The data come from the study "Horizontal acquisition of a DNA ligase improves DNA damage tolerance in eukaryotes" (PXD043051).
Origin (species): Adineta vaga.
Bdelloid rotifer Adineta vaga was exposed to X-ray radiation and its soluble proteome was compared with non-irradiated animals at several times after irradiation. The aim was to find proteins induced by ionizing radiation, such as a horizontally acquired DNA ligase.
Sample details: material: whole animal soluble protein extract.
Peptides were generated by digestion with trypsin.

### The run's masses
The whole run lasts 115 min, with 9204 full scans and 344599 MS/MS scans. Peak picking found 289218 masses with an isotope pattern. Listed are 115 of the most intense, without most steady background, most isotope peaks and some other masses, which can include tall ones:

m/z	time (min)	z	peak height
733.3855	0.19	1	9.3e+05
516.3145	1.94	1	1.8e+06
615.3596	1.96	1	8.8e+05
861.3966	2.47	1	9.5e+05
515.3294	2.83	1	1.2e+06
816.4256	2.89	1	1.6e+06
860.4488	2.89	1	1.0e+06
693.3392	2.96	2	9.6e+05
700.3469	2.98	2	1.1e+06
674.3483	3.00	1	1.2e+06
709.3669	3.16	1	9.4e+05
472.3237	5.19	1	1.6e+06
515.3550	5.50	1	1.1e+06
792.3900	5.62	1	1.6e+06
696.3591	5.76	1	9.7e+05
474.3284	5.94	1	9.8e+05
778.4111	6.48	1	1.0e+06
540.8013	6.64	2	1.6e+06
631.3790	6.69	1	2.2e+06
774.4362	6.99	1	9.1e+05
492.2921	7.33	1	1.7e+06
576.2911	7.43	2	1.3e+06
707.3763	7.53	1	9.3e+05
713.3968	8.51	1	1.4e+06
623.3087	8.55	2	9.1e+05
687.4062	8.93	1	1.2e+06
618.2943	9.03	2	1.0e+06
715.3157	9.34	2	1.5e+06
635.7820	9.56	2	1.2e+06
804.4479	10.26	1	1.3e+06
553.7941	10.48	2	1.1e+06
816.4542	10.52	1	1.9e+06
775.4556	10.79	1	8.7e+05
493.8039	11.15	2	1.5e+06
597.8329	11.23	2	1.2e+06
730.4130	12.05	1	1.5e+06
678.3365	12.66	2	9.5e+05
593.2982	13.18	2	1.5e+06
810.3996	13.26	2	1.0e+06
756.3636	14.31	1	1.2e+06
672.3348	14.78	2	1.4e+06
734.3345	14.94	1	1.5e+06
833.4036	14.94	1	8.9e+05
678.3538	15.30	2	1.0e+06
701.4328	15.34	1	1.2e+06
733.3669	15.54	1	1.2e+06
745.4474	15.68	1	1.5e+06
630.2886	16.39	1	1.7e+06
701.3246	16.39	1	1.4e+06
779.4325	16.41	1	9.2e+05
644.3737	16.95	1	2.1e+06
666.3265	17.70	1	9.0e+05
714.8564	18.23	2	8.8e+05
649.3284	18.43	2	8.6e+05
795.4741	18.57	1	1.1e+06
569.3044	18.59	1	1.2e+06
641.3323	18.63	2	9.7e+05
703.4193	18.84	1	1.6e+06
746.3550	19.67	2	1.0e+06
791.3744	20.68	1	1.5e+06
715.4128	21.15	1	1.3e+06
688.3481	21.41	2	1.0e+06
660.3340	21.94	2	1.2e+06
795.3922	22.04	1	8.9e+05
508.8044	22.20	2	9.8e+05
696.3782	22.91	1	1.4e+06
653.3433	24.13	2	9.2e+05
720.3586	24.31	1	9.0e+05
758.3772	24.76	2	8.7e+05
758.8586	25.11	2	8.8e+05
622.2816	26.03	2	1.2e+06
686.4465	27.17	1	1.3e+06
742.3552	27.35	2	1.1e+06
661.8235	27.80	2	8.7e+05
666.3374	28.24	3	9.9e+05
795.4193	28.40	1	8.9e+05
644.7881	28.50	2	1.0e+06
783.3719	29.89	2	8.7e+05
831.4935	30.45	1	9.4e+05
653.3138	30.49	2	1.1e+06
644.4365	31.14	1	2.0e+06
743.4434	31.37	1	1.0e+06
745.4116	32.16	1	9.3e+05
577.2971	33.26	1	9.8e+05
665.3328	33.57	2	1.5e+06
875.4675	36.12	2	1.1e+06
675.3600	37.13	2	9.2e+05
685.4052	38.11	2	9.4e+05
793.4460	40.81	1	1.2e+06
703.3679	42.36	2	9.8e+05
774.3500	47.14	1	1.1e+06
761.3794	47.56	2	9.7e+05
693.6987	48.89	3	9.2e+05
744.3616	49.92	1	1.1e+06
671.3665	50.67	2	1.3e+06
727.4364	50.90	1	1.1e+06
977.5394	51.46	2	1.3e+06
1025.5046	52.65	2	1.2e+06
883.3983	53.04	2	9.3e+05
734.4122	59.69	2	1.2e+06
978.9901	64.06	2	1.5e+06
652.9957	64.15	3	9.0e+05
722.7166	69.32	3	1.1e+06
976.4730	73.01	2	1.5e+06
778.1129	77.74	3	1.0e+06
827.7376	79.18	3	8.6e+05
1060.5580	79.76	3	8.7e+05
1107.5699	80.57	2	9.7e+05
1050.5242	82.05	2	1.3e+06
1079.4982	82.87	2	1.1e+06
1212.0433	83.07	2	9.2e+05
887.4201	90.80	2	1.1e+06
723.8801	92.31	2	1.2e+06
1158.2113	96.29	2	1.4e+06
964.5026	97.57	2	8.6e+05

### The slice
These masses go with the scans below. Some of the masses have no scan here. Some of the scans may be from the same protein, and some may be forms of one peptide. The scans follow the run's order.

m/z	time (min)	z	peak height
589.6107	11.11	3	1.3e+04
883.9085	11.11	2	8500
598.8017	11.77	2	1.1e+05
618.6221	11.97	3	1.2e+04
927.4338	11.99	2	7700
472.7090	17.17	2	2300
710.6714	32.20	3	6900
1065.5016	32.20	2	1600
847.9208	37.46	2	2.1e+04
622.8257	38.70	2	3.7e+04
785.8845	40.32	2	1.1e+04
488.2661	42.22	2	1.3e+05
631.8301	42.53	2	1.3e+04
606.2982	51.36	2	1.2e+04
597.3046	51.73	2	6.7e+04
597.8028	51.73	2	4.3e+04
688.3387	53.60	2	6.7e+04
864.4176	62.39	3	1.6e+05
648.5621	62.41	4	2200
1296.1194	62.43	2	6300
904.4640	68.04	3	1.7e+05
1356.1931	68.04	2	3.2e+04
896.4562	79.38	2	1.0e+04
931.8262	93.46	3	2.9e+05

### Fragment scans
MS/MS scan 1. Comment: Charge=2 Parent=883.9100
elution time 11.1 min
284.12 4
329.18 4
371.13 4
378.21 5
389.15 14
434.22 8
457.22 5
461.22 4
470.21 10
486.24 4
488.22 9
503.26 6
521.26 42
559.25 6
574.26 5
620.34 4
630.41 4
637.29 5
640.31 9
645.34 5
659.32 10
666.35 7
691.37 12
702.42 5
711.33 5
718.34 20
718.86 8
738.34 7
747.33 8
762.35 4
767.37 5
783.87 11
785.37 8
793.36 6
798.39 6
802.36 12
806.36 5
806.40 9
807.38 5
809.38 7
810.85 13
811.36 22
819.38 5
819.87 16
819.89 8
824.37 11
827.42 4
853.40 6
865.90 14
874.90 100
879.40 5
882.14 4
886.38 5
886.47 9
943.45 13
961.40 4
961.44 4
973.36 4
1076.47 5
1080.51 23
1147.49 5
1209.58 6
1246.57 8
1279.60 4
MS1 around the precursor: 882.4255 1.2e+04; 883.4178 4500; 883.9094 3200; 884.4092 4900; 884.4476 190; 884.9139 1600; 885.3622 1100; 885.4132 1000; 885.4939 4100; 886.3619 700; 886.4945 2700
Proposed peptides:
1. EAMGVAQHHDAVSGTEK [99%]
Protein: Alpha-mannosidase (XAT740_LOCUS2479, A0A813RXB4, Adineta ricciae)
Identified fragments:
389.15  b_4
434.22  y_4
470.21  b_5-H2O
488.22  b_5
521.26  y_5
559.25  b_6
574.26  b_11++
640.31  y_12++
691.37  y_7
718.34  y_14++
783.87  y_15++
806.36  b_8-H2O
806.40  y_8
810.85  b_16++
811.36  b_16++ M+1
819.38  y_16++
824.37  b_8
874.90  parent-H2O++
943.45  y_9
961.44  b_9
1076.47  b_10
1080.51  y_10
1147.49  b_11
1246.57  b_12
1279.60  y_12

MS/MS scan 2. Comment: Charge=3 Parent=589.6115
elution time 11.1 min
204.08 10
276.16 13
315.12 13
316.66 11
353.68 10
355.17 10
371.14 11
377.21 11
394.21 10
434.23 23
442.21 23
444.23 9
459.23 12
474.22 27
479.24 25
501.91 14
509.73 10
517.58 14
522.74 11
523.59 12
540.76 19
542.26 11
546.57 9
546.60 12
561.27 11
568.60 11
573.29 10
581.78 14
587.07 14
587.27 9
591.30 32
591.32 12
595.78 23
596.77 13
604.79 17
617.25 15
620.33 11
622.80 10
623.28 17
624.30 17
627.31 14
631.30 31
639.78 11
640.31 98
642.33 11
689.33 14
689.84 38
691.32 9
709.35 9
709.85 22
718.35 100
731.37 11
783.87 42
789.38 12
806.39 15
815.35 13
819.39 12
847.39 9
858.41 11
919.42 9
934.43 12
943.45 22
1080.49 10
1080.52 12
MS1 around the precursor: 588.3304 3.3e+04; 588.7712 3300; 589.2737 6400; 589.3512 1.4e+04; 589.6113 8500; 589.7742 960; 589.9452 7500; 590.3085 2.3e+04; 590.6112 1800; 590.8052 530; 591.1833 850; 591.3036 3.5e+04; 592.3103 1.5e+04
Same neutral mass as scan 1, in a different charge state and at about the same time. Recurring here: scan 1's y_4, y_8, y_9, y_10, y_12++, y_14++, y_15++ and y_16++.
Proposed peptides:
1. EAMGVAQHHDAVSGTEK [99%]
Protein: Alpha-mannosidase (XAT740_LOCUS2479, A0A813RXB4, Adineta ricciae)
Identified fragments:
276.16  y_2
371.14  b_4-H2O
377.21  y_3
434.23  y_4
479.24  y_14+++
540.76  y_10++
595.78  y_11-H2O++
604.79  y_11++
620.33  y_6
631.30  y_12-H2O++
640.31  y_12++
689.84  y_13++
709.35  y_14-H2O++
709.85  y_14-NH3++
718.35  y_14++
783.87  y_15++
789.38  y_8-NH3
806.39  y_8
819.39  y_16++
943.45  y_9
1080.52  y_10

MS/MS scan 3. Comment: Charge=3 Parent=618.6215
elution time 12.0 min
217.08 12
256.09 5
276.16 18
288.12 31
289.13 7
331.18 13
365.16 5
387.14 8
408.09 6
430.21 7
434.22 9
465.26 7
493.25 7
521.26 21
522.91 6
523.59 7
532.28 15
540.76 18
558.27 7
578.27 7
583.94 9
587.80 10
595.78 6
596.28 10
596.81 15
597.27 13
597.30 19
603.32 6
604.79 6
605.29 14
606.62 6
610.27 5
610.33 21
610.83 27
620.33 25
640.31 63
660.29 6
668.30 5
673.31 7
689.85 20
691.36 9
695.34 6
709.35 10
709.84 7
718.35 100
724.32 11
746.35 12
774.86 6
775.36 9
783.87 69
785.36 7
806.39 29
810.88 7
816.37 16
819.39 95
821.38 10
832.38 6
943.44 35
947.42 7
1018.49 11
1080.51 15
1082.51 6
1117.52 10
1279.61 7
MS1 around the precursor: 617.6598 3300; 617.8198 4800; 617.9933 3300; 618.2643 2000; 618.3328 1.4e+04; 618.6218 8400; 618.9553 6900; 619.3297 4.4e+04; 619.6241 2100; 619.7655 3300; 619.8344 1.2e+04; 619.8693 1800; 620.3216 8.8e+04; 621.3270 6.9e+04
Compared with scan 2, the neutral mass is about 87.03 Da heavier. Recurring here: that scan's y_10, y_10++, y_11++, y_12++, y_13++, y_14++, y_15++ and y_16++.
Proposed peptides:
1. SEAMGVAQHHDAVSGTEK [99%]
Protein: Alpha-mannosidase (XAT740_LOCUS2479, A0A813RXB4, Adineta ricciae)
Identified fragments:
217.08  b_2
276.16  y_2
288.12  b_3
434.22  y_4
521.26  y_5
540.76  y_10++
595.78  y_11-H2O++
596.28  y_11-NH3++
604.79  y_11++
620.33  y_6
640.31  y_12++
689.85  y_13++
691.36  y_7
709.35  y_14-H2O++
709.84  y_14-NH3++
718.35  y_14++
774.86  y_15-H2O++
775.36  y_15-NH3++
783.87  y_15++
806.39  y_8
810.88  y_16-NH3++
819.39  y_16++
943.44  y_9
1080.51  y_10
1279.61  y_12

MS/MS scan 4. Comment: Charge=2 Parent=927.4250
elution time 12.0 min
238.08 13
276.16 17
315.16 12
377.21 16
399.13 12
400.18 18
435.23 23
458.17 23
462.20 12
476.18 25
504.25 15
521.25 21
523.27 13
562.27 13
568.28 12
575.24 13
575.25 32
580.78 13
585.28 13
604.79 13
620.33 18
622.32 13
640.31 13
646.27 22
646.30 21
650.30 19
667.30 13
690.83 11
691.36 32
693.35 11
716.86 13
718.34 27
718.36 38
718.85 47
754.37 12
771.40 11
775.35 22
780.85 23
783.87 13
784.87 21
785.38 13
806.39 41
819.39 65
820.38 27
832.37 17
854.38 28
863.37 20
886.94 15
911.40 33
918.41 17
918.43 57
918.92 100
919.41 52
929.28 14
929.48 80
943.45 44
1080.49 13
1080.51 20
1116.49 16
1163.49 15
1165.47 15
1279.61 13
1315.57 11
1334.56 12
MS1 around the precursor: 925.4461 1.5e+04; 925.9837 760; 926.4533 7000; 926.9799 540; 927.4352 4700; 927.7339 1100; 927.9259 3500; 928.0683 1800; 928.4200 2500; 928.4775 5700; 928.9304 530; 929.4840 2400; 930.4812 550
Same neutral mass as scan 3, at another charge and at about the same time. The peaks in common include scan 3's y_9, y_10, y_11++, y_12, y_12++, y_14++, y_15++ and y_16++.
Proposed peptides:
1. SEAMGVAQHHDAVSGTEK [99%]
Protein: Alpha-mannosidase (XAT740_LOCUS2479, A0A813RXB4, Adineta ricciae)
Identified fragments:
276.16  y_2
377.21  y_3
458.17  b_5-H2O
476.18  b_5
521.25  y_5
575.25  b_6
604.79  y_11++
620.33  y_6
640.31  y_12++
667.30  b_13++
691.36  y_7
718.34  y_14++
775.35  y_15-NH3++
780.85  b_16-H2O++
783.87  y_15++
806.39  y_8
819.39  y_16++
854.38  b_17++
911.40  b_9
918.43  parent-H2O++
918.92  parent-NH3++
943.45  y_9
1080.51  y_10
1163.49  b_11
1279.61  y_12
1315.57  b_13-H2O

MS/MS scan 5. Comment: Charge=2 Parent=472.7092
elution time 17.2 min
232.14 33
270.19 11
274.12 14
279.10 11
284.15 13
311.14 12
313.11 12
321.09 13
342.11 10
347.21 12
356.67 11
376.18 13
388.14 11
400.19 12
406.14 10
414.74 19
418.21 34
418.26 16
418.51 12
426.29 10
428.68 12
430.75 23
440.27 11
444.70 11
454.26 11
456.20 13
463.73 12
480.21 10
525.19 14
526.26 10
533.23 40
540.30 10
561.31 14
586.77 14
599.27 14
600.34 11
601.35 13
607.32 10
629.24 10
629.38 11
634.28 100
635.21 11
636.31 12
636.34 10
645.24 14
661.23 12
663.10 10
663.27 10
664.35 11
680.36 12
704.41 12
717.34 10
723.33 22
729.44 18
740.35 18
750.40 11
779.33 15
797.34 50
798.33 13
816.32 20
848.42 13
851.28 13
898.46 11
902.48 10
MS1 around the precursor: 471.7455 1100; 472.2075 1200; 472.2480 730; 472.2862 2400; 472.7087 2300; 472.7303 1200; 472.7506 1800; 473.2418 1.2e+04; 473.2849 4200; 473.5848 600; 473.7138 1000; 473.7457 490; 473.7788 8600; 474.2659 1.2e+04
Proposed peptides:
1. FYTDAN(+0.98)GR [98%]
Protein: Alpha-mannosidase (XAT740_LOCUS2479, A0A813RXB4, Adineta ricciae)
Identified fragments:
232.14  y_2
311.14  b_2
400.19  y_4-H2O
418.21  y_4
533.23  y_5
634.28  y_6
779.33  y_7-H2O
797.34  y_7

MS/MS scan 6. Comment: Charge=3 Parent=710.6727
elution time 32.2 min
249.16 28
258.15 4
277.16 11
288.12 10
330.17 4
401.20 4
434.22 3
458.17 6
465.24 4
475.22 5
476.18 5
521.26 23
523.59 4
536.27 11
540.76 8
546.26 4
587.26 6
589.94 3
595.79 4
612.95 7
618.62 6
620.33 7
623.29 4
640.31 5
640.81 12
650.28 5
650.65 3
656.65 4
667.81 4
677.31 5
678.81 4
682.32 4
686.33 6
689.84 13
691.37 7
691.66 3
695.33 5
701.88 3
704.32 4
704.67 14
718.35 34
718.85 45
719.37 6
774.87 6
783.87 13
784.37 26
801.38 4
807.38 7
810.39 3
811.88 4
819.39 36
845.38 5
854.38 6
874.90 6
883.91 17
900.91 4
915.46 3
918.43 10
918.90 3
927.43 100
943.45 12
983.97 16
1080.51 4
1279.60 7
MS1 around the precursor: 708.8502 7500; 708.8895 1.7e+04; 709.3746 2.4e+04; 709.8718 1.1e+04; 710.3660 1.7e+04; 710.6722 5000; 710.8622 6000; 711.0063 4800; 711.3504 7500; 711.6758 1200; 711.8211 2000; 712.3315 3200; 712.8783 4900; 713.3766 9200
Against scan 3, the neutral mass is about 276.15 Da heavier. The peaks in common include that scan's y_10, y_10++, y_12, y_12++, y_13++, y_14++, y_15++ and y_16++.
Proposed peptides:
1. YLSEAMGVAQHHDAVSGTEK [99%]
Protein: Alpha-mannosidase (XAT740_LOCUS2479, A0A813RXB4, Adineta ricciae)
Identified fragments:
249.16  a_2
258.15  y_2-H2O
277.16  b_2
288.12  internal SEA
434.22  y_4
475.22  b_4-H2O
521.26  y_5
540.76  y_10++
546.26  b_5-H2O
595.79  y_11-H2O++
618.62  y_18+++
620.33  y_6
640.31  y_12++
677.31  b_6-H2O
689.84  y_13++
691.37  y_7
704.67  parent-H2O+++
718.35  y_14++
718.85  y_14++ M+1
774.87  y_15-H2O++
783.87  y_15++
810.39  y_16-H2O++
819.39  y_16++
874.90  y_17-H2O++
883.91  y_17++
918.43  y_18-H2O++
927.43  y_18++
943.45  y_9
983.97  y_19++
1080.51  y_10
1279.60  y_12

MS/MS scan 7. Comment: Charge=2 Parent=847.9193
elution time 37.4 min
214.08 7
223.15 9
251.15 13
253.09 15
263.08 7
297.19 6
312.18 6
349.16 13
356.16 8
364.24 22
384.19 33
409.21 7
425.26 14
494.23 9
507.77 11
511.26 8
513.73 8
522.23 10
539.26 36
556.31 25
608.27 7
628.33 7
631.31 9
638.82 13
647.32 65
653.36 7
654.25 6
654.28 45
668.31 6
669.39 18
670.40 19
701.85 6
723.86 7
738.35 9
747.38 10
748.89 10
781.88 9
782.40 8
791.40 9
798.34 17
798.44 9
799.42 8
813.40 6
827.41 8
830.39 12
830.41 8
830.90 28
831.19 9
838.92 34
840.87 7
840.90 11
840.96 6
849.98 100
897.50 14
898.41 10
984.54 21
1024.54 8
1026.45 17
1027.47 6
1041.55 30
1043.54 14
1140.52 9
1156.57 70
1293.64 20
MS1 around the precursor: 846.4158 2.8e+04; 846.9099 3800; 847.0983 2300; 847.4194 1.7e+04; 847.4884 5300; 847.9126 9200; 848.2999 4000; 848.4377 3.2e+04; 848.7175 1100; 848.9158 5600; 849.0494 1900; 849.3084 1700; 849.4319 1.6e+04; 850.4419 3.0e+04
Proposed peptides:
1. GGSSIHDGSVELMLHR [99%]
Protein: Alpha-mannosidase (XAT740_LOCUS2479, A0A813RXB4, Adineta ricciae) (or a close relative)
Identified fragments:
223.15  internal IH-CO
251.15  internal IH
253.09  internal HD
312.18  y_2
356.16  b_8++
384.19  b_5-H2O
425.26  y_3
511.26  a_6
513.73  b_11++
539.26  b_6
556.31  y_4
638.82  y_11-NH3++
647.32  y_11++
654.28  b_7
669.39  y_5
747.38  y_13++
781.88  y_14-H2O++
798.34  b_9
798.44  y_6
838.92  parent-H2O++
897.50  y_7
984.54  y_8
1024.54  y_9-NH3
1026.45  b_11
1041.55  y_9
1156.57  y_10
1293.64  y_11

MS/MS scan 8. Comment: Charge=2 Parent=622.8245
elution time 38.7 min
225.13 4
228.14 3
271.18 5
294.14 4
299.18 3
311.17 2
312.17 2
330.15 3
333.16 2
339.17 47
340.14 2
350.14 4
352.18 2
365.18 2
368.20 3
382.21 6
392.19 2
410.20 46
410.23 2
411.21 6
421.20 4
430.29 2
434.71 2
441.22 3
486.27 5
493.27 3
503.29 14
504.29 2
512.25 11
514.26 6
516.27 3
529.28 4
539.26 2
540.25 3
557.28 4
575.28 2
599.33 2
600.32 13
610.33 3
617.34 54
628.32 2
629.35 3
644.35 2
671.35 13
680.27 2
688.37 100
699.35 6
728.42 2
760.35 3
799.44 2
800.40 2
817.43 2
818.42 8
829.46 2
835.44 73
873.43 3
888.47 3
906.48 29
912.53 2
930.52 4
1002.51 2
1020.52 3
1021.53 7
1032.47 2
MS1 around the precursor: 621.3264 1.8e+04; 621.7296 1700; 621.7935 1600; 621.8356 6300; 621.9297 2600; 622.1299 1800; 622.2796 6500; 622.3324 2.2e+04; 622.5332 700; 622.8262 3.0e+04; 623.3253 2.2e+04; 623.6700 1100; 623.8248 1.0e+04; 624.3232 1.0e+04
Proposed peptides:
1. (-17.03)-QLNAFANTNIR [50%]
2. (-17.03)-QLNAFANTNLR [50%]
Leucine and isoleucine cannot be told apart here.
Protein: Alpha-mannosidase (XAT740_LOCUS2479, A0A813RXB4, Adineta ricciae)
Identified fragments under the best match:
225.13  b_2
228.14  internal LN
271.18  y_2-NH3
311.17  a_3
333.16  internal NAF
339.17  b_3
382.21  a_4
392.19  b_4-H2O
410.20  b_4
486.27  y_4-NH3
503.29  y_4
529.28  a_5
539.26  b_5-H2O
540.25  b_5-NH3
557.28  b_5
599.33  y_5-H2O
600.32  y_5-NH3
617.34  y_5
628.32  b_6
671.35  y_6-NH3
688.37  y_6
817.43  y_7-H2O
818.42  y_7-NH3
835.44  y_7
888.47  y_8-H2O
906.48  y_8
1002.51  y_9-H2O
1020.52  y_9

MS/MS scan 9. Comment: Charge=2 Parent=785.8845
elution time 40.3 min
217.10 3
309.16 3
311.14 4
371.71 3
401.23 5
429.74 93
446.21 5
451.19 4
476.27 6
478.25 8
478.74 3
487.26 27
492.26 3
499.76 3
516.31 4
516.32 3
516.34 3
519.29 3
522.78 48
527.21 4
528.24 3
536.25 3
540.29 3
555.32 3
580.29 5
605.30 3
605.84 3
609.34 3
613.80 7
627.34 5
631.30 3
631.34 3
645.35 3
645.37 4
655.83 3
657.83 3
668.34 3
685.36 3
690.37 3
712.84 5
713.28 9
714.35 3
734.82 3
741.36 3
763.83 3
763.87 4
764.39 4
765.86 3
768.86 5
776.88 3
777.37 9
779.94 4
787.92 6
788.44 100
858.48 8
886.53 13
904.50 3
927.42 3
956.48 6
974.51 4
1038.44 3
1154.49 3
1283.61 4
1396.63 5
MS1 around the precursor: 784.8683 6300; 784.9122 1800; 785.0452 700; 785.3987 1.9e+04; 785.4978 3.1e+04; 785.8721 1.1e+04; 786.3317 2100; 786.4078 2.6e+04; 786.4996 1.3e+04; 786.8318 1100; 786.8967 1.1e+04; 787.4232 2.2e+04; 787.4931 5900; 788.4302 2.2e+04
Proposed peptides:
1. FYTDAN(+0.98)GREVLER [99%]
Protein: Alpha-mannosidase (XAT740_LOCUS2479, A0A813RXB4, Adineta ricciae)
Identified fragments:
311.14  b_2
401.23  y_6++
429.74  y_7++
478.25  y_8-H2O++
478.74  y_8-NH3++
487.26  y_8++
516.31  y_4
522.78  y_9++
527.21  b_4
580.29  y_10++
627.34  y_5-H2O
645.35  y_5
713.28  b_6
776.88  parent-H2O++
777.37  parent-NH3++
858.48  y_7
956.48  y_8-NH3
1154.49  b_10
1396.63  b_12

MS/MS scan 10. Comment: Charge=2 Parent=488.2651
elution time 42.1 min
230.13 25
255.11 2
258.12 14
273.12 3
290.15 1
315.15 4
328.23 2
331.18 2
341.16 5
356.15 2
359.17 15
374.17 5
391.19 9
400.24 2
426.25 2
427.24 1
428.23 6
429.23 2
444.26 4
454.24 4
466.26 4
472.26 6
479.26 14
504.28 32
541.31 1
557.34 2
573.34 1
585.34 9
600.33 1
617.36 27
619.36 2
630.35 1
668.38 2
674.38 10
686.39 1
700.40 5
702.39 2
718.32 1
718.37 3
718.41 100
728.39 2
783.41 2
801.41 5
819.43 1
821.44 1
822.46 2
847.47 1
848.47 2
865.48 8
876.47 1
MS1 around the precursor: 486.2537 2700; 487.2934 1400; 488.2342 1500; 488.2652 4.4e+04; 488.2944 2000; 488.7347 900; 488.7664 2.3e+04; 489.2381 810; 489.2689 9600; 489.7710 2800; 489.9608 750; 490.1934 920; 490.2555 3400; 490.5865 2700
Proposed peptides: no reliable match

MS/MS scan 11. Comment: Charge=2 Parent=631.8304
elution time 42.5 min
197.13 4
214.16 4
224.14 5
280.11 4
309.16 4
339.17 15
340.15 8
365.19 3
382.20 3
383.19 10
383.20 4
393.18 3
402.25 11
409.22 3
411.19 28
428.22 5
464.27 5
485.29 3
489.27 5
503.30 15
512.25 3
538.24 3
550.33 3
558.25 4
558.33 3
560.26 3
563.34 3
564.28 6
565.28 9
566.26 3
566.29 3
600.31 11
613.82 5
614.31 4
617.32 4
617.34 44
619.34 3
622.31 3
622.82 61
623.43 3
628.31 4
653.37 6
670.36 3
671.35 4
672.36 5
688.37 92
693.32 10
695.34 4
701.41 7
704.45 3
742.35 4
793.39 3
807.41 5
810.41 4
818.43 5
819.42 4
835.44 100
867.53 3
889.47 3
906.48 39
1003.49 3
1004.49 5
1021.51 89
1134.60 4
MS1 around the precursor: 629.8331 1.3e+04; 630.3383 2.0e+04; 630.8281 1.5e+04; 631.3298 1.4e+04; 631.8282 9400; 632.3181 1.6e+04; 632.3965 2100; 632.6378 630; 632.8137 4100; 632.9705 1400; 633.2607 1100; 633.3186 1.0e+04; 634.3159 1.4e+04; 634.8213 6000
Proposed peptides:
1. QLN(+0.98)AFANTNIR [50%]
2. QLN(+0.98)AFANTNLR [50%]
Leucine and isoleucine cannot be told apart here.
Protein: Alpha-mannosidase (XAT740_LOCUS2479, A0A813RXB4, Adineta ricciae)
Identified fragments under the best match:
214.16  a_2
224.14  b_2-H2O
339.17  b_3-H2O
340.15  b_3-NH3
402.25  y_3
409.22  y_7-H2O++
411.19  b_4-NH3
428.22  b_4
485.29  y_4-H2O
503.30  y_4
558.25  b_5-NH3
600.31  y_5-NH3
617.34  y_5
622.82  parent-H2O++
628.31  b_6-H2O
670.36  y_6-H2O
671.35  y_6-NH3
688.37  y_6
742.35  b_7-H2O
818.43  y_7-NH3
835.44  y_7
906.48  y_8
1003.49  y_9-H2O
1004.49  y_9-NH3
1021.51  y_9
1134.60  y_10

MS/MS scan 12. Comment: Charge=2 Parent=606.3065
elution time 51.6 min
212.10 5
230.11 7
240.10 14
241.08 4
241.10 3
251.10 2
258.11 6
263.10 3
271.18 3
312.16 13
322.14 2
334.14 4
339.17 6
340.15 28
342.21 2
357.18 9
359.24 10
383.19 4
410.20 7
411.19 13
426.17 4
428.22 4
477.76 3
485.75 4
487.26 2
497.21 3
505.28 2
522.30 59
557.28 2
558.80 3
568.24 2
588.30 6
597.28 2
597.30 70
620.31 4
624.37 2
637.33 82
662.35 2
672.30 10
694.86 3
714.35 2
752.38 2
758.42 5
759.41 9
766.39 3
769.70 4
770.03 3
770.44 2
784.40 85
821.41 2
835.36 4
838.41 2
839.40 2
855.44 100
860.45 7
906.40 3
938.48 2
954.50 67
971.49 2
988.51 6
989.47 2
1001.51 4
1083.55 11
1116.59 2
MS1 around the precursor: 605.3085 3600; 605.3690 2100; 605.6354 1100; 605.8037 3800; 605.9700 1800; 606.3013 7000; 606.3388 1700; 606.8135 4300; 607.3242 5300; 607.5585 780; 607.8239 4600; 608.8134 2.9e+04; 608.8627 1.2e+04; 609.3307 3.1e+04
Proposed peptides:
1. QEVAFDYALR [99%]
Protein: Alpha-mannosidase (XAT740_LOCUS2479, A0A813RXB4, Adineta ricciae)
Identified fragments:
230.11  a_2
240.10  b_2-H2O
241.08  b_2-NH3
258.11  b_2
263.10  internal FD
271.18  y_2-NH3
334.14  internal AFD
339.17  b_3-H2O
340.15  b_3-NH3
342.21  y_3-NH3
357.18  b_3
359.24  y_3
410.20  b_4-H2O
411.19  b_4-NH3
428.22  b_4
477.76  y_8++
497.21  internal AFDY
505.28  y_4-NH3
522.30  y_4
597.30  parent-H2O++
637.33  y_5
672.30  b_6-H2O
766.39  y_6-H2O
784.40  y_6
835.36  b_7-H2O
838.41  y_7-NH3
855.44  y_7
906.40  b_8-H2O
954.50  y_8
1083.55  y_9

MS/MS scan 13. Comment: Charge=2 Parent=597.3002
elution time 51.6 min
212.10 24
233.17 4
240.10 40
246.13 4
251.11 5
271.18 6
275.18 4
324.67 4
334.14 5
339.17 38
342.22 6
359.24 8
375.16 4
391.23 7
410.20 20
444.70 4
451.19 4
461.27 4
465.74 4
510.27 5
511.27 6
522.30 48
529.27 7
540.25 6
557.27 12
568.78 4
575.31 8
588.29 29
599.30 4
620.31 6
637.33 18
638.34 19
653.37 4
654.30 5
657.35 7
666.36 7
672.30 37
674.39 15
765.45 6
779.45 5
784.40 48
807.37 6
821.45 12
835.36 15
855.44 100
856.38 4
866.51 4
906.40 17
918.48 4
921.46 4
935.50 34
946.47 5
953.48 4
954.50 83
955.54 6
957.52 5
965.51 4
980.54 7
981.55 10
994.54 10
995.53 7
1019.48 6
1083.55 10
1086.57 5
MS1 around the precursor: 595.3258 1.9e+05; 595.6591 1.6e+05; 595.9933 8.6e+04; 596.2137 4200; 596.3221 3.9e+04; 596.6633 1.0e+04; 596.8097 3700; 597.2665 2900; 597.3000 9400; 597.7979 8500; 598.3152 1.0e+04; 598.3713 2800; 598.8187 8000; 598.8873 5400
Compared with scan 12, the neutral mass is about 18.01 Da lighter. Recurring here: that scan's y_3, y_4, y_5, y_6, y_7 and y_8. Shifted by that mass: scan 12's b_2 to 240.10, b_3 to 339.17, b_4 to 410.20.
Proposed peptides:
1. QE(-18.01)VAFDYALR [80%]
Protein: Alpha-mannosidase (XAT740_LOCUS2479, A0A813RXB4, Adineta ricciae), if the peptide is right
Identified fragments:
212.10  a_2
240.10  b_2
271.18  y_2-NH3
339.17  b_3
342.22  y_3-NH3
359.24  y_3
410.20  b_4
522.30  y_4
540.25  b_5-NH3
557.27  b_5
588.29  parent-H2O++
620.31  y_5-NH3
637.33  y_5
654.30  b_6-H2O
672.30  b_6
784.40  y_6
807.37  a_7
835.36  b_7
855.44  y_7
906.40  b_8
954.50  y_8
1019.48  b_9

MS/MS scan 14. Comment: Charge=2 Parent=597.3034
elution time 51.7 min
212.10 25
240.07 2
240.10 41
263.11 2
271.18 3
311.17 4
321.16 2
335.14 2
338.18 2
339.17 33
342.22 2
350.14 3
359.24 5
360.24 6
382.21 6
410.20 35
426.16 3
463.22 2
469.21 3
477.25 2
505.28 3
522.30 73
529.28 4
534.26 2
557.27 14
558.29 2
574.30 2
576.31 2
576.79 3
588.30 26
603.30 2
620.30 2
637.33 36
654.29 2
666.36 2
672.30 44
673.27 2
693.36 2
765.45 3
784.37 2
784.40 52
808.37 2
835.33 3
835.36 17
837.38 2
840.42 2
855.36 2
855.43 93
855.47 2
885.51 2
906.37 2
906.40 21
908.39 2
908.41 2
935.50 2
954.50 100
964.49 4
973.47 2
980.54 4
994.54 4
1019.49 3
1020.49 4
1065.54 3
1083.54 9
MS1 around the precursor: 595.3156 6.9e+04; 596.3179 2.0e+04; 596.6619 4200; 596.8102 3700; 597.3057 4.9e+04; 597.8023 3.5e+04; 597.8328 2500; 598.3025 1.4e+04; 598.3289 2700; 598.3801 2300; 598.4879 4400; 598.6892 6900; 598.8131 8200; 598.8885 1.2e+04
Against scan 12, this peptide measures about 18.01 Da lighter. The peaks in common include that scan's y_3, y_4, y_5, y_6, y_7 and y_8. Shifted by that mass: scan 12's b_2 to 240.10, b_3 to 339.17, b_4 to 410.20, y_9 to 1065.54.
Proposed peptides:
1. QE(-18.01)VAFDYALR [75%]
Protein: Alpha-mannosidase (XAT740_LOCUS2479, A0A813RXB4, Adineta ricciae), if the peptide is right
Identified fragments:
212.10  a_2
240.10  b_2
271.18  y_2-NH3
311.17  a_3
321.16  b_3-H2O
339.17  b_3
350.14  internal DYA
359.24  y_3
410.20  b_4
505.28  y_4-NH3
522.30  y_4
529.28  a_5
557.27  b_5
588.30  parent-H2O++
620.30  y_5-NH3
637.33  y_5
654.29  b_6-H2O
672.30  b_6
784.40  y_6
835.36  b_7
855.43  y_7
906.40  b_8
954.50  y_8
1019.49  b_9
1020.49  b_9 M+1
1065.54  y_9

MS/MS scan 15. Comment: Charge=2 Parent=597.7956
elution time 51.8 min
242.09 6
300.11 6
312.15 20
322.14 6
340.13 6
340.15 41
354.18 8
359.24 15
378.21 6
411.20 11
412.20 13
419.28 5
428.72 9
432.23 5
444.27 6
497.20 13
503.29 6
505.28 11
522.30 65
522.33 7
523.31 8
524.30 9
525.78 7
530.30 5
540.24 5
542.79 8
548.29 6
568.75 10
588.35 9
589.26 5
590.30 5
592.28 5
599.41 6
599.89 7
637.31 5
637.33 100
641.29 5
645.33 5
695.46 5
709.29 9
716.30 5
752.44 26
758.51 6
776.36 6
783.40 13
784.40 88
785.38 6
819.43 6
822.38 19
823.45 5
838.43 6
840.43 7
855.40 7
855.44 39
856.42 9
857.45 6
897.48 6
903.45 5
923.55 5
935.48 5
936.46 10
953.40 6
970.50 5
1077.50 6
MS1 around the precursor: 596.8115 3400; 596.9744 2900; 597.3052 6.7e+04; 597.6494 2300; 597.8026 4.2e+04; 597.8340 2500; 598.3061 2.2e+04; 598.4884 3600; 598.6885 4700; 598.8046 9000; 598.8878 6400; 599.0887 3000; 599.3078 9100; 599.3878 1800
Relative to scan 12, the neutral mass is about 17.02 Da lighter. Recurring here: that scan's y_3, y_4, y_5, y_6 and y_7. Moved by the same mass: that scan's b_3 to 340.15.
Proposed peptides:
1. (-17.03)-QEVAFDYALR [99%]
Protein: Alpha-mannosidase (XAT740_LOCUS2479, A0A813RXB4, Adineta ricciae)
Identified fragments:
312.15  a_3
322.14  b_3-H2O
340.15  b_3
359.24  y_3
497.20  internal AFDY
505.28  y_4-NH3
522.30  y_4
540.24  b_5-H2O
637.33  y_5
784.40  y_6
855.44  y_7

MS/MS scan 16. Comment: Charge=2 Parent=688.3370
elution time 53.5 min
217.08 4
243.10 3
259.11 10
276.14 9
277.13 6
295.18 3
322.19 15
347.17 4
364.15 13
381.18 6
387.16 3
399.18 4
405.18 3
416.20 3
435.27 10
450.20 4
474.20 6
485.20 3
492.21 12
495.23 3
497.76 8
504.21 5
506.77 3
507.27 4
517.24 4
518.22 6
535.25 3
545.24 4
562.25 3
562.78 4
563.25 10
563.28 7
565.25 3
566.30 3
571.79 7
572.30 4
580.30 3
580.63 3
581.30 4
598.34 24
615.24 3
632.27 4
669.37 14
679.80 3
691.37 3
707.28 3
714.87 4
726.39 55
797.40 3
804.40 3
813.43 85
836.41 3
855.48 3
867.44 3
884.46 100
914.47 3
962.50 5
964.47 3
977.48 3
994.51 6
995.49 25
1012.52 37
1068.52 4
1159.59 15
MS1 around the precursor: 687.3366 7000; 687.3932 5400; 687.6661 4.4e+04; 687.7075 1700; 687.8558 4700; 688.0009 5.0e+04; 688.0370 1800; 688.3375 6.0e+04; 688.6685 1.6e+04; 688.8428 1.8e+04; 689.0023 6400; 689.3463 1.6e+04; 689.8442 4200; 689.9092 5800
Proposed peptides:
1. SEFQASGAYIFR [99%]
Protein: Alpha-mannosidase (XAT740_LOCUS2479, A0A813RXB4, Adineta ricciae)
Identified fragments:
217.08  b_2
276.14  internal FQ
322.19  y_2
347.17  internal FQA
364.15  b_3
405.18  internal EFQ
435.27  y_3
474.20  b_4-H2O
492.21  b_4
497.76  y_9-H2O++
506.77  y_9++
507.27  y_9++ M+1
535.25  a_5
545.24  b_5-H2O
563.25  b_5
571.79  y_10-NH3++
580.30  y_10++
581.30  y_4-NH3
598.34  y_4
632.27  b_6-H2O
669.37  y_5
726.39  y_6
813.43  y_7
867.44  y_8-NH3
884.46  y_8
994.51  y_9-H2O
995.49  y_9-NH3
1012.52  y_9
1159.59  y_10

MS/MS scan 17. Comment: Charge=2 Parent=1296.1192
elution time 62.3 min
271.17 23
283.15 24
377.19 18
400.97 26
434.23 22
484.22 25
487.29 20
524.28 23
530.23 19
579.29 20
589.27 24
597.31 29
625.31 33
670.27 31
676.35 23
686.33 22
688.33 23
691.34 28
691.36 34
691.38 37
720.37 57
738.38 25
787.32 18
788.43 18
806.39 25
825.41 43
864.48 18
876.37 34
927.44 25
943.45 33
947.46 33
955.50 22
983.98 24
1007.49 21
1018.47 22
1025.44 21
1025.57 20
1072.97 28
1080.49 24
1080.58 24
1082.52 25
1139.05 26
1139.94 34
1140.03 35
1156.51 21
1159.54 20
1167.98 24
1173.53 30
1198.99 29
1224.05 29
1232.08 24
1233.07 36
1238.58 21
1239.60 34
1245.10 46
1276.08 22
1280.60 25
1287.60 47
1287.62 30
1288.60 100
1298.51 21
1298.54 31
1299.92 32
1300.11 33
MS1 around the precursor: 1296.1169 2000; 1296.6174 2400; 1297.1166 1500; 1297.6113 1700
Against scan 6, the neutral mass is about 461.23 Da heavier. Recurring here: scan 6's y_4, y_7, y_9, y_18++ and y_19++. Moved by the same mass: scan 6's b_2 to 738.38 (b_6 here).
Proposed peptides:
1. NSIFYLSEAMGVAQHHDAVSGTEK [90%]
Protein: Alpha-mannosidase (XAT740_LOCUS2479, A0A813RXB4, Adineta ricciae)
Identified fragments:
434.23  y_4
597.31  a_5
625.31  b_5
691.36  y_7
720.37  b_6-H2O
738.38  b_6
806.39  y_8
825.41  b_7
927.44  y_18++
943.45  y_9
983.98  y_19++
1007.49  b_9-H2O
1139.05  y_21++
1287.60  parent-NH3++

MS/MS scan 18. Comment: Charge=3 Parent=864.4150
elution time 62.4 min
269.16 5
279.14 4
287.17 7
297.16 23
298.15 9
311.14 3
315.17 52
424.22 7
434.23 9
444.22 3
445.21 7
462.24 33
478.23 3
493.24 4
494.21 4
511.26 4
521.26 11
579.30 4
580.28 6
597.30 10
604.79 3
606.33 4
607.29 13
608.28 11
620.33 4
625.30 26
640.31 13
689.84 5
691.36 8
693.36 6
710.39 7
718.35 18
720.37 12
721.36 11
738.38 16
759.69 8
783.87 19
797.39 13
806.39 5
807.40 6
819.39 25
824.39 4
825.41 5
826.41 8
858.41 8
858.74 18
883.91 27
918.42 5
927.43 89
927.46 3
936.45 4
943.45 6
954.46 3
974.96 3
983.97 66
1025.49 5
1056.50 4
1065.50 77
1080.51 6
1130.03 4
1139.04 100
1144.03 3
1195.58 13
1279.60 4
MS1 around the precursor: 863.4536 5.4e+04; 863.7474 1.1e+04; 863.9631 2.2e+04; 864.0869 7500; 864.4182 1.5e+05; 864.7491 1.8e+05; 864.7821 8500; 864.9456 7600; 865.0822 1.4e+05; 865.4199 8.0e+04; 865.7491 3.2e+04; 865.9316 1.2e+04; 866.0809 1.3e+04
Same neutral mass as scan 17, at another charge and at about the same time. Recurring here: that scan's b_6, b_7, y_7, y_8, y_9, y_18++, y_19++ and y_21++.
Proposed peptides:
1. NSIFYLSEAMGVAQHHDAVSGTEK [99%]
Protein: Alpha-mannosidase (XAT740_LOCUS2479, A0A813RXB4, Adineta ricciae)
Identified fragments:
287.17  a_3
297.16  b_3-H2O
311.14  internal FY
315.17  b_3
424.22  internal IFY
444.22  b_4-H2O
445.21  b_4-NH3
462.24  b_4
511.26  internal SIFY
521.26  y_5
597.30  a_5
604.79  y_11++
607.29  b_5-H2O
608.28  b_5-NH3
620.33  y_6
625.30  b_5
640.31  y_12++
689.84  y_13++
691.36  y_7
710.39  a_6
718.35  y_14++
720.37  b_6-H2O
721.36  b_6-NH3
738.38  b_6
759.69  y_21+++
783.87  y_15++
797.39  y_22+++
806.39  y_8
819.39  y_16++
825.41  b_7
858.41  parent-H2O+++
858.74  parent-NH3+++
883.91  y_17++
918.42  y_18-H2O++
927.43  y_18++
936.45  b_8-H2O
943.45  y_9
954.46  b_8
974.96  y_19-H2O++
983.97  y_19++
1025.49  b_9
1056.50  y_20-H2O++
1065.50  y_20++
1080.51  y_10
1130.03  y_21-H2O++
1139.04  y_21++
1195.58  y_22++
1279.60  y_12

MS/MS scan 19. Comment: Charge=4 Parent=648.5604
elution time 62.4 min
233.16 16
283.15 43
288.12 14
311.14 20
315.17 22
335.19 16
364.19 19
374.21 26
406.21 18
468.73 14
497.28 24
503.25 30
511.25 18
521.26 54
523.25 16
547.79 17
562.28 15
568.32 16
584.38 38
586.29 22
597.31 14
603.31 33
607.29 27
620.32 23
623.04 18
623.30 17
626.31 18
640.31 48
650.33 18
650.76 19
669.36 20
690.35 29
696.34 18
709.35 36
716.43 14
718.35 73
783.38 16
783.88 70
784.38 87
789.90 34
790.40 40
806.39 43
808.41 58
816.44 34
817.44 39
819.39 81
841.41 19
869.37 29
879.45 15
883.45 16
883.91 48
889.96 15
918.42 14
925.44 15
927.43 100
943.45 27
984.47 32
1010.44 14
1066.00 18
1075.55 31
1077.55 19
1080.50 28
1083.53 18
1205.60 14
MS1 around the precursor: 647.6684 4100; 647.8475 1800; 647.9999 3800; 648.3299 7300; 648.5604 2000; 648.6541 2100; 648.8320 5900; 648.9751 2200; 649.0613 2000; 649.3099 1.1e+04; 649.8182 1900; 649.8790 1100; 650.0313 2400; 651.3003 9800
Same neutral mass as scan 18, at another charge and at about the same time. Recurring here: that scan's y_9, y_10, y_12++, y_14++, y_15++, y_16++, y_17++ and y_18++.
Proposed peptides:
1. NSIFYLSEAMGVAQHHDAVSGTEK [99%]
Protein: Alpha-mannosidase (XAT740_LOCUS2479, A0A813RXB4, Adineta ricciae)
Identified fragments:
288.12  internal SEA
315.17  b_3
503.25  y_5-H2O
511.25  internal SIFY
521.26  y_5
607.29  b_5-H2O
620.32  y_6
640.31  y_12++
709.35  y_14-H2O++
718.35  y_14++
783.88  y_15++
784.38  y_15++ M+1
806.39  y_8
819.39  y_16++
883.91  y_17++
918.42  y_18-H2O++
925.44  y_9-H2O
927.43  y_18++
943.45  y_9
1080.50  y_10
Probable second peptide in the scan: YSLPYIETSAFTAHNVK (3+, m/z 647.66): b_3 364.19, y_4 497.28, y_5 568.32, y_6 669.36, y_7 816.44, y_10 1075.55

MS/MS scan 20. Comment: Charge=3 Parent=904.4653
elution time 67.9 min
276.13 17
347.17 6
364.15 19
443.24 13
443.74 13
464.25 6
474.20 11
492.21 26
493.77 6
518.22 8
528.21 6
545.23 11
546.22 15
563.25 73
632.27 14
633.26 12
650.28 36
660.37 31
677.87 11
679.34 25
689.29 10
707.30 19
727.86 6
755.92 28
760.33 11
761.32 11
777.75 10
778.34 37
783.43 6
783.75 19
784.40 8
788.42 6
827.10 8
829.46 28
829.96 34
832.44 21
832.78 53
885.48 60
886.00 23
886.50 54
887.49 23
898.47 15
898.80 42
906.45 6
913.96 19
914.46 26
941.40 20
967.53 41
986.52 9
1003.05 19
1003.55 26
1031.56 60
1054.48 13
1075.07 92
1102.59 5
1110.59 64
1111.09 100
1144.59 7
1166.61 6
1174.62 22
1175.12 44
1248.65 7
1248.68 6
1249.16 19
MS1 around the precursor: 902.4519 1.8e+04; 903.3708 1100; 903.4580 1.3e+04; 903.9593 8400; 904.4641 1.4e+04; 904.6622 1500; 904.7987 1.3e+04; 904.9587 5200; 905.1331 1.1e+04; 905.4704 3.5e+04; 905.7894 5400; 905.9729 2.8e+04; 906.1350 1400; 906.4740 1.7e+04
Relative to scan 16, the neutral mass is about 1335.71 Da heavier. The peaks in common include that scan's b_3, b_4 and b_5. Shifted by that mass, divided by the ion's charge: scan 16's y_9++ to 1174.62 (y_22++ here).
Proposed peptides:
1. SEFQASGAYIFRPVSADPQPVSTTR [90%]
Protein: Alpha-mannosidase (XAT740_LOCUS2479, A0A813RXB4, Adineta ricciae)
Identified fragments:
276.13  internal FQ
347.17  internal FQA
364.15  b_3
443.24  y_8++
443.74  y_8++ M+1
464.25  y_4
474.20  b_4-H2O
492.21  b_4
545.23  b_5-H2O
546.22  b_5-NH3
563.25  b_5
632.27  b_6-H2O
633.26  b_6-NH3
650.28  b_6
660.37  y_6
679.34  b_12++
689.29  b_7-H2O
707.30  b_7
727.86  b_13++
760.33  b_8-H2O
761.32  b_8-NH3
778.34  b_8
788.42  y_7
885.48  y_8
941.40  b_9
967.53  y_17++
1031.56  y_19++
1054.48  b_10
1075.07  y_20++
1110.59  y_21++
1111.09  y_21++ M+1
1174.62  y_22++
1175.12  y_22++ M+1

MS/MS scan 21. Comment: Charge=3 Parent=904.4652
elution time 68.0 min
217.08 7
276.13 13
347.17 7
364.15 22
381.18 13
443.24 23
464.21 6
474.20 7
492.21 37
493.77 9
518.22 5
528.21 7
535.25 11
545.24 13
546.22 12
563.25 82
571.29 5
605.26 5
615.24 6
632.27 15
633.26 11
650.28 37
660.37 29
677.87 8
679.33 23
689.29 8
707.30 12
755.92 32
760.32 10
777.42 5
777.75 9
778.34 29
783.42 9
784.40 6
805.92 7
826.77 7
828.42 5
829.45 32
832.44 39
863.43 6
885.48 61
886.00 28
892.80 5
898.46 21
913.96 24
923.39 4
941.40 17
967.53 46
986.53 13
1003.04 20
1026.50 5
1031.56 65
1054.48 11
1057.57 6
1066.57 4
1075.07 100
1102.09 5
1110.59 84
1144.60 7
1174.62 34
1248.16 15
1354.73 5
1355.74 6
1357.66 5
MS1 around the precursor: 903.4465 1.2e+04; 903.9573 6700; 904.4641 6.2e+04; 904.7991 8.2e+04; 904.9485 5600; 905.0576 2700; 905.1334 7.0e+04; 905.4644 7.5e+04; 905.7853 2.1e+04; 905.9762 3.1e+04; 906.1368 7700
Same precursor as scan 20 and at about the same time. Shared peaks include scan 20's y_6, y_8, y_8++, y_17++, y_19++, y_20++, y_21++ and y_22++.
Proposed peptides:
1. SEFQASGAYIFRPVSADPQPVSTTR [90%]
Protein: Alpha-mannosidase (XAT740_LOCUS2479, A0A813RXB4, Adineta ricciae)
Identified fragments:
217.08  b_2
276.13  internal FQ
347.17  internal FQA
364.15  b_3
443.24  y_8++
464.21  a_4
474.20  b_4-H2O
492.21  b_4
535.25  a_5
545.24  b_5-H2O
546.22  b_5-NH3
563.25  b_5
632.27  b_6-H2O
633.26  b_6-NH3
650.28  b_6
660.37  y_6
679.33  b_12++
689.29  b_7-H2O
707.30  b_7
760.32  b_8-H2O
778.34  b_8
885.48  y_8
898.46  parent-H2O+++
923.39  b_9-H2O
941.40  b_9
967.53  y_17++
1003.04  y_18++
1026.50  b_19++
1031.56  y_19++
1054.48  b_10
1075.07  y_20++
1110.59  y_21++
1174.62  y_22++
1248.16  y_23++
1357.66  b_12

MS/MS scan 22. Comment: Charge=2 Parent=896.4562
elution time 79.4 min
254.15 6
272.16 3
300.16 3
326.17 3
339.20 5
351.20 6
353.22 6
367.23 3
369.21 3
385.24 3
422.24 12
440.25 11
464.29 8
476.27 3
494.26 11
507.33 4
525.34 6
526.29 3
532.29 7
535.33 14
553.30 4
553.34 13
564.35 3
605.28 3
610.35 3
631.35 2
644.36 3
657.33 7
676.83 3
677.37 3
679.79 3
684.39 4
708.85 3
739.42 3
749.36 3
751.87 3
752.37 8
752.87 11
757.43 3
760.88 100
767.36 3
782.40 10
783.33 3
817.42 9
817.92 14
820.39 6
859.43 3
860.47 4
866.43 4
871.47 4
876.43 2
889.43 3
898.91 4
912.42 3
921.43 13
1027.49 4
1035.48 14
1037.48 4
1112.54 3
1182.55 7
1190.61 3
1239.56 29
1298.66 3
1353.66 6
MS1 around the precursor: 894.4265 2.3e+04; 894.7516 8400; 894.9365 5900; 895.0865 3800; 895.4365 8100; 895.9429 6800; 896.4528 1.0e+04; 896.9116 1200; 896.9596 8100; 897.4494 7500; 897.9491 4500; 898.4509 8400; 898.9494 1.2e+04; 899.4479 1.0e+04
Proposed peptides:
1. ASLPALGFNTYYFEAK [99%]
Protein: Alpha-mannosidase (XAT740_LOCUS2479, A0A813RXB4, Adineta ricciae)
Identified fragments:
254.15  b_3-H2O
272.16  b_3
339.20  internal PALG
351.20  b_4-H2O
422.24  b_5-H2O
440.25  b_5
494.26  y_4
525.34  a_6
535.33  b_6-H2O
553.34  b_6
610.35  b_7
657.33  y_5
676.83  y_11++
739.42  b_8-H2O
751.87  y_13-H2O++
752.37  y_13-NH3++
752.87  y_13-NH3++ M+1
757.43  b_8
760.88  y_13++
817.42  y_14++
817.92  y_14++ M+1
820.39  y_6
871.47  b_9
921.43  y_7
1035.48  y_8
1182.55  y_9
1239.56  y_10
1298.66  b_12

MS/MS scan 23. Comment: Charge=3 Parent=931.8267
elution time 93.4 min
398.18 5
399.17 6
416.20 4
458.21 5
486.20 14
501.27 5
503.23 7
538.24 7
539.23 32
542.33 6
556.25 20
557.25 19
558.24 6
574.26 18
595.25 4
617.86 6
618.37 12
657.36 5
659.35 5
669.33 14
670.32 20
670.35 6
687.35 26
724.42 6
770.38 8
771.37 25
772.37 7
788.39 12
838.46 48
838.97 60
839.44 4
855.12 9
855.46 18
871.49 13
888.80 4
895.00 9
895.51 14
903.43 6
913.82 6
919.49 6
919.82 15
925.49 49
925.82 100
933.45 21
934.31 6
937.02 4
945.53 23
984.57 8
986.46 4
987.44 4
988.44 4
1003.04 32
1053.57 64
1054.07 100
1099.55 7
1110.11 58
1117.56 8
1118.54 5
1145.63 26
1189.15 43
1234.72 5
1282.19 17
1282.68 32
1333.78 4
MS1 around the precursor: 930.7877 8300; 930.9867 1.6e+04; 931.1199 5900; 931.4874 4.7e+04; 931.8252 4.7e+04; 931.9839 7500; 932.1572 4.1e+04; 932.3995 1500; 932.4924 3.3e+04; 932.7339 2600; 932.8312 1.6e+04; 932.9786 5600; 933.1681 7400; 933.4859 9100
Proposed peptides:
1. LTW(+15.99)SALTDTLPMNVHLLTLDQLGPK [90%]
Protein: Alpha-mannosidase (XAT740_LOCUS2479, A0A813RXB4, Adineta ricciae)
Identified fragments:
542.33  y_5
617.86  y_11++
657.36  y_6
670.35  b_6-H2O
724.42  y_13++
838.46  y_15++
838.97  y_15++ M+1
871.49  y_8
895.00  y_16++
895.51  y_16++ M+1
925.82  parent-H2O+++
937.02  y_17-NH3++
945.53  y_17++
984.57  y_9
1003.04  y_18++
1053.57  y_19++
1054.07  y_19++ M+1
1110.11  y_20++
1145.63  y_21++
1189.15  y_22++
1234.72  y_11
1333.78  y_12

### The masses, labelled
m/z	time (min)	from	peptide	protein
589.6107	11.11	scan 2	EAMGVAQHHDAVSGTEK	Alpha-mannosidase (A0A813RXB4)
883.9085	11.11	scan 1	EAMGVAQHHDAVSGTEK	Alpha-mannosidase (A0A813RXB4)
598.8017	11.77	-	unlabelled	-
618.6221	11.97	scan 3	SEAMGVAQHHDAVSGTEK	Alpha-mannosidase (A0A813RXB4)
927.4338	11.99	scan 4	SEAMGVAQHHDAVSGTEK	Alpha-mannosidase (A0A813RXB4)
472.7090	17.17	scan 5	FYTDAN(+0.98)GR	Alpha-mannosidase (A0A813RXB4)
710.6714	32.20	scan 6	YLSEAMGVAQHHDAVSGTEK	Alpha-mannosidase (A0A813RXB4)
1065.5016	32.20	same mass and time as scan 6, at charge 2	YLSEAMGVAQHHDAVSGTEK	Alpha-mannosidase (A0A813RXB4)
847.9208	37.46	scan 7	GGSSIHDGSVELMLHR	Alpha-mannosidase (A0A813RXB4) (or a close relative)
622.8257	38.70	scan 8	(-17.03)-QLNAFANTNIR (I or L uncertain)	Alpha-mannosidase (A0A813RXB4)
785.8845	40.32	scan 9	FYTDAN(+0.98)GREVLER	Alpha-mannosidase (A0A813RXB4)
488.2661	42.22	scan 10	unlabelled	-
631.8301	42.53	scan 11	QLN(+0.98)AFANTNIR (I or L uncertain)	Alpha-mannosidase (A0A813RXB4)
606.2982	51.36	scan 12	QEVAFDYALR	Alpha-mannosidase (A0A813RXB4)
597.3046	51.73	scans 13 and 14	QE(-18.01)VAFDYALR (uncertain)	Alpha-mannosidase (A0A813RXB4), if the peptide is right
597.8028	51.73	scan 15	(-17.03)-QEVAFDYALR	Alpha-mannosidase (A0A813RXB4)
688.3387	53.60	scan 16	SEFQASGAYIFR	Alpha-mannosidase (A0A813RXB4)
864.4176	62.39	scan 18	NSIFYLSEAMGVAQHHDAVSGTEK	Alpha-mannosidase (A0A813RXB4)
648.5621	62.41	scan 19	NSIFYLSEAMGVAQHHDAVSGTEK	Alpha-mannosidase (A0A813RXB4)
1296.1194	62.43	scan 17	NSIFYLSEAMGVAQHHDAVSGTEK	Alpha-mannosidase (A0A813RXB4)
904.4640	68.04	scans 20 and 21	SEFQASGAYIFRPVSADPQPVSTTR	Alpha-mannosidase (A0A813RXB4)
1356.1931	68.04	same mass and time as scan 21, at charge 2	SEFQASGAYIFRPVSADPQPVSTTR	Alpha-mannosidase (A0A813RXB4)
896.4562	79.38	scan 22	ASLPALGFNTYYFEAK	Alpha-mannosidase (A0A813RXB4)
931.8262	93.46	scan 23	LTW(+15.99)SALTDTLPMNVHLLTLDQLGPK	Alpha-mannosidase (A0A813RXB4)

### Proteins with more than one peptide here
- Scans 1, 2, 3, 4, 5, 6, 7, 8, 9, 11, 12, 15, 16, 17, 18, 19, 20, 21, 22 and 23: 13 peptides of Alpha-mannosidase (XAT740_LOCUS2479, A0A813RXB4, Adineta ricciae). These scans cover residues 391-435, 550-565, 632-656, 723-735, 780-795 and 869-893 of its 989 residues. 1 of the peptides could also come from a close relative. Scans 13 and 14 may belong here too.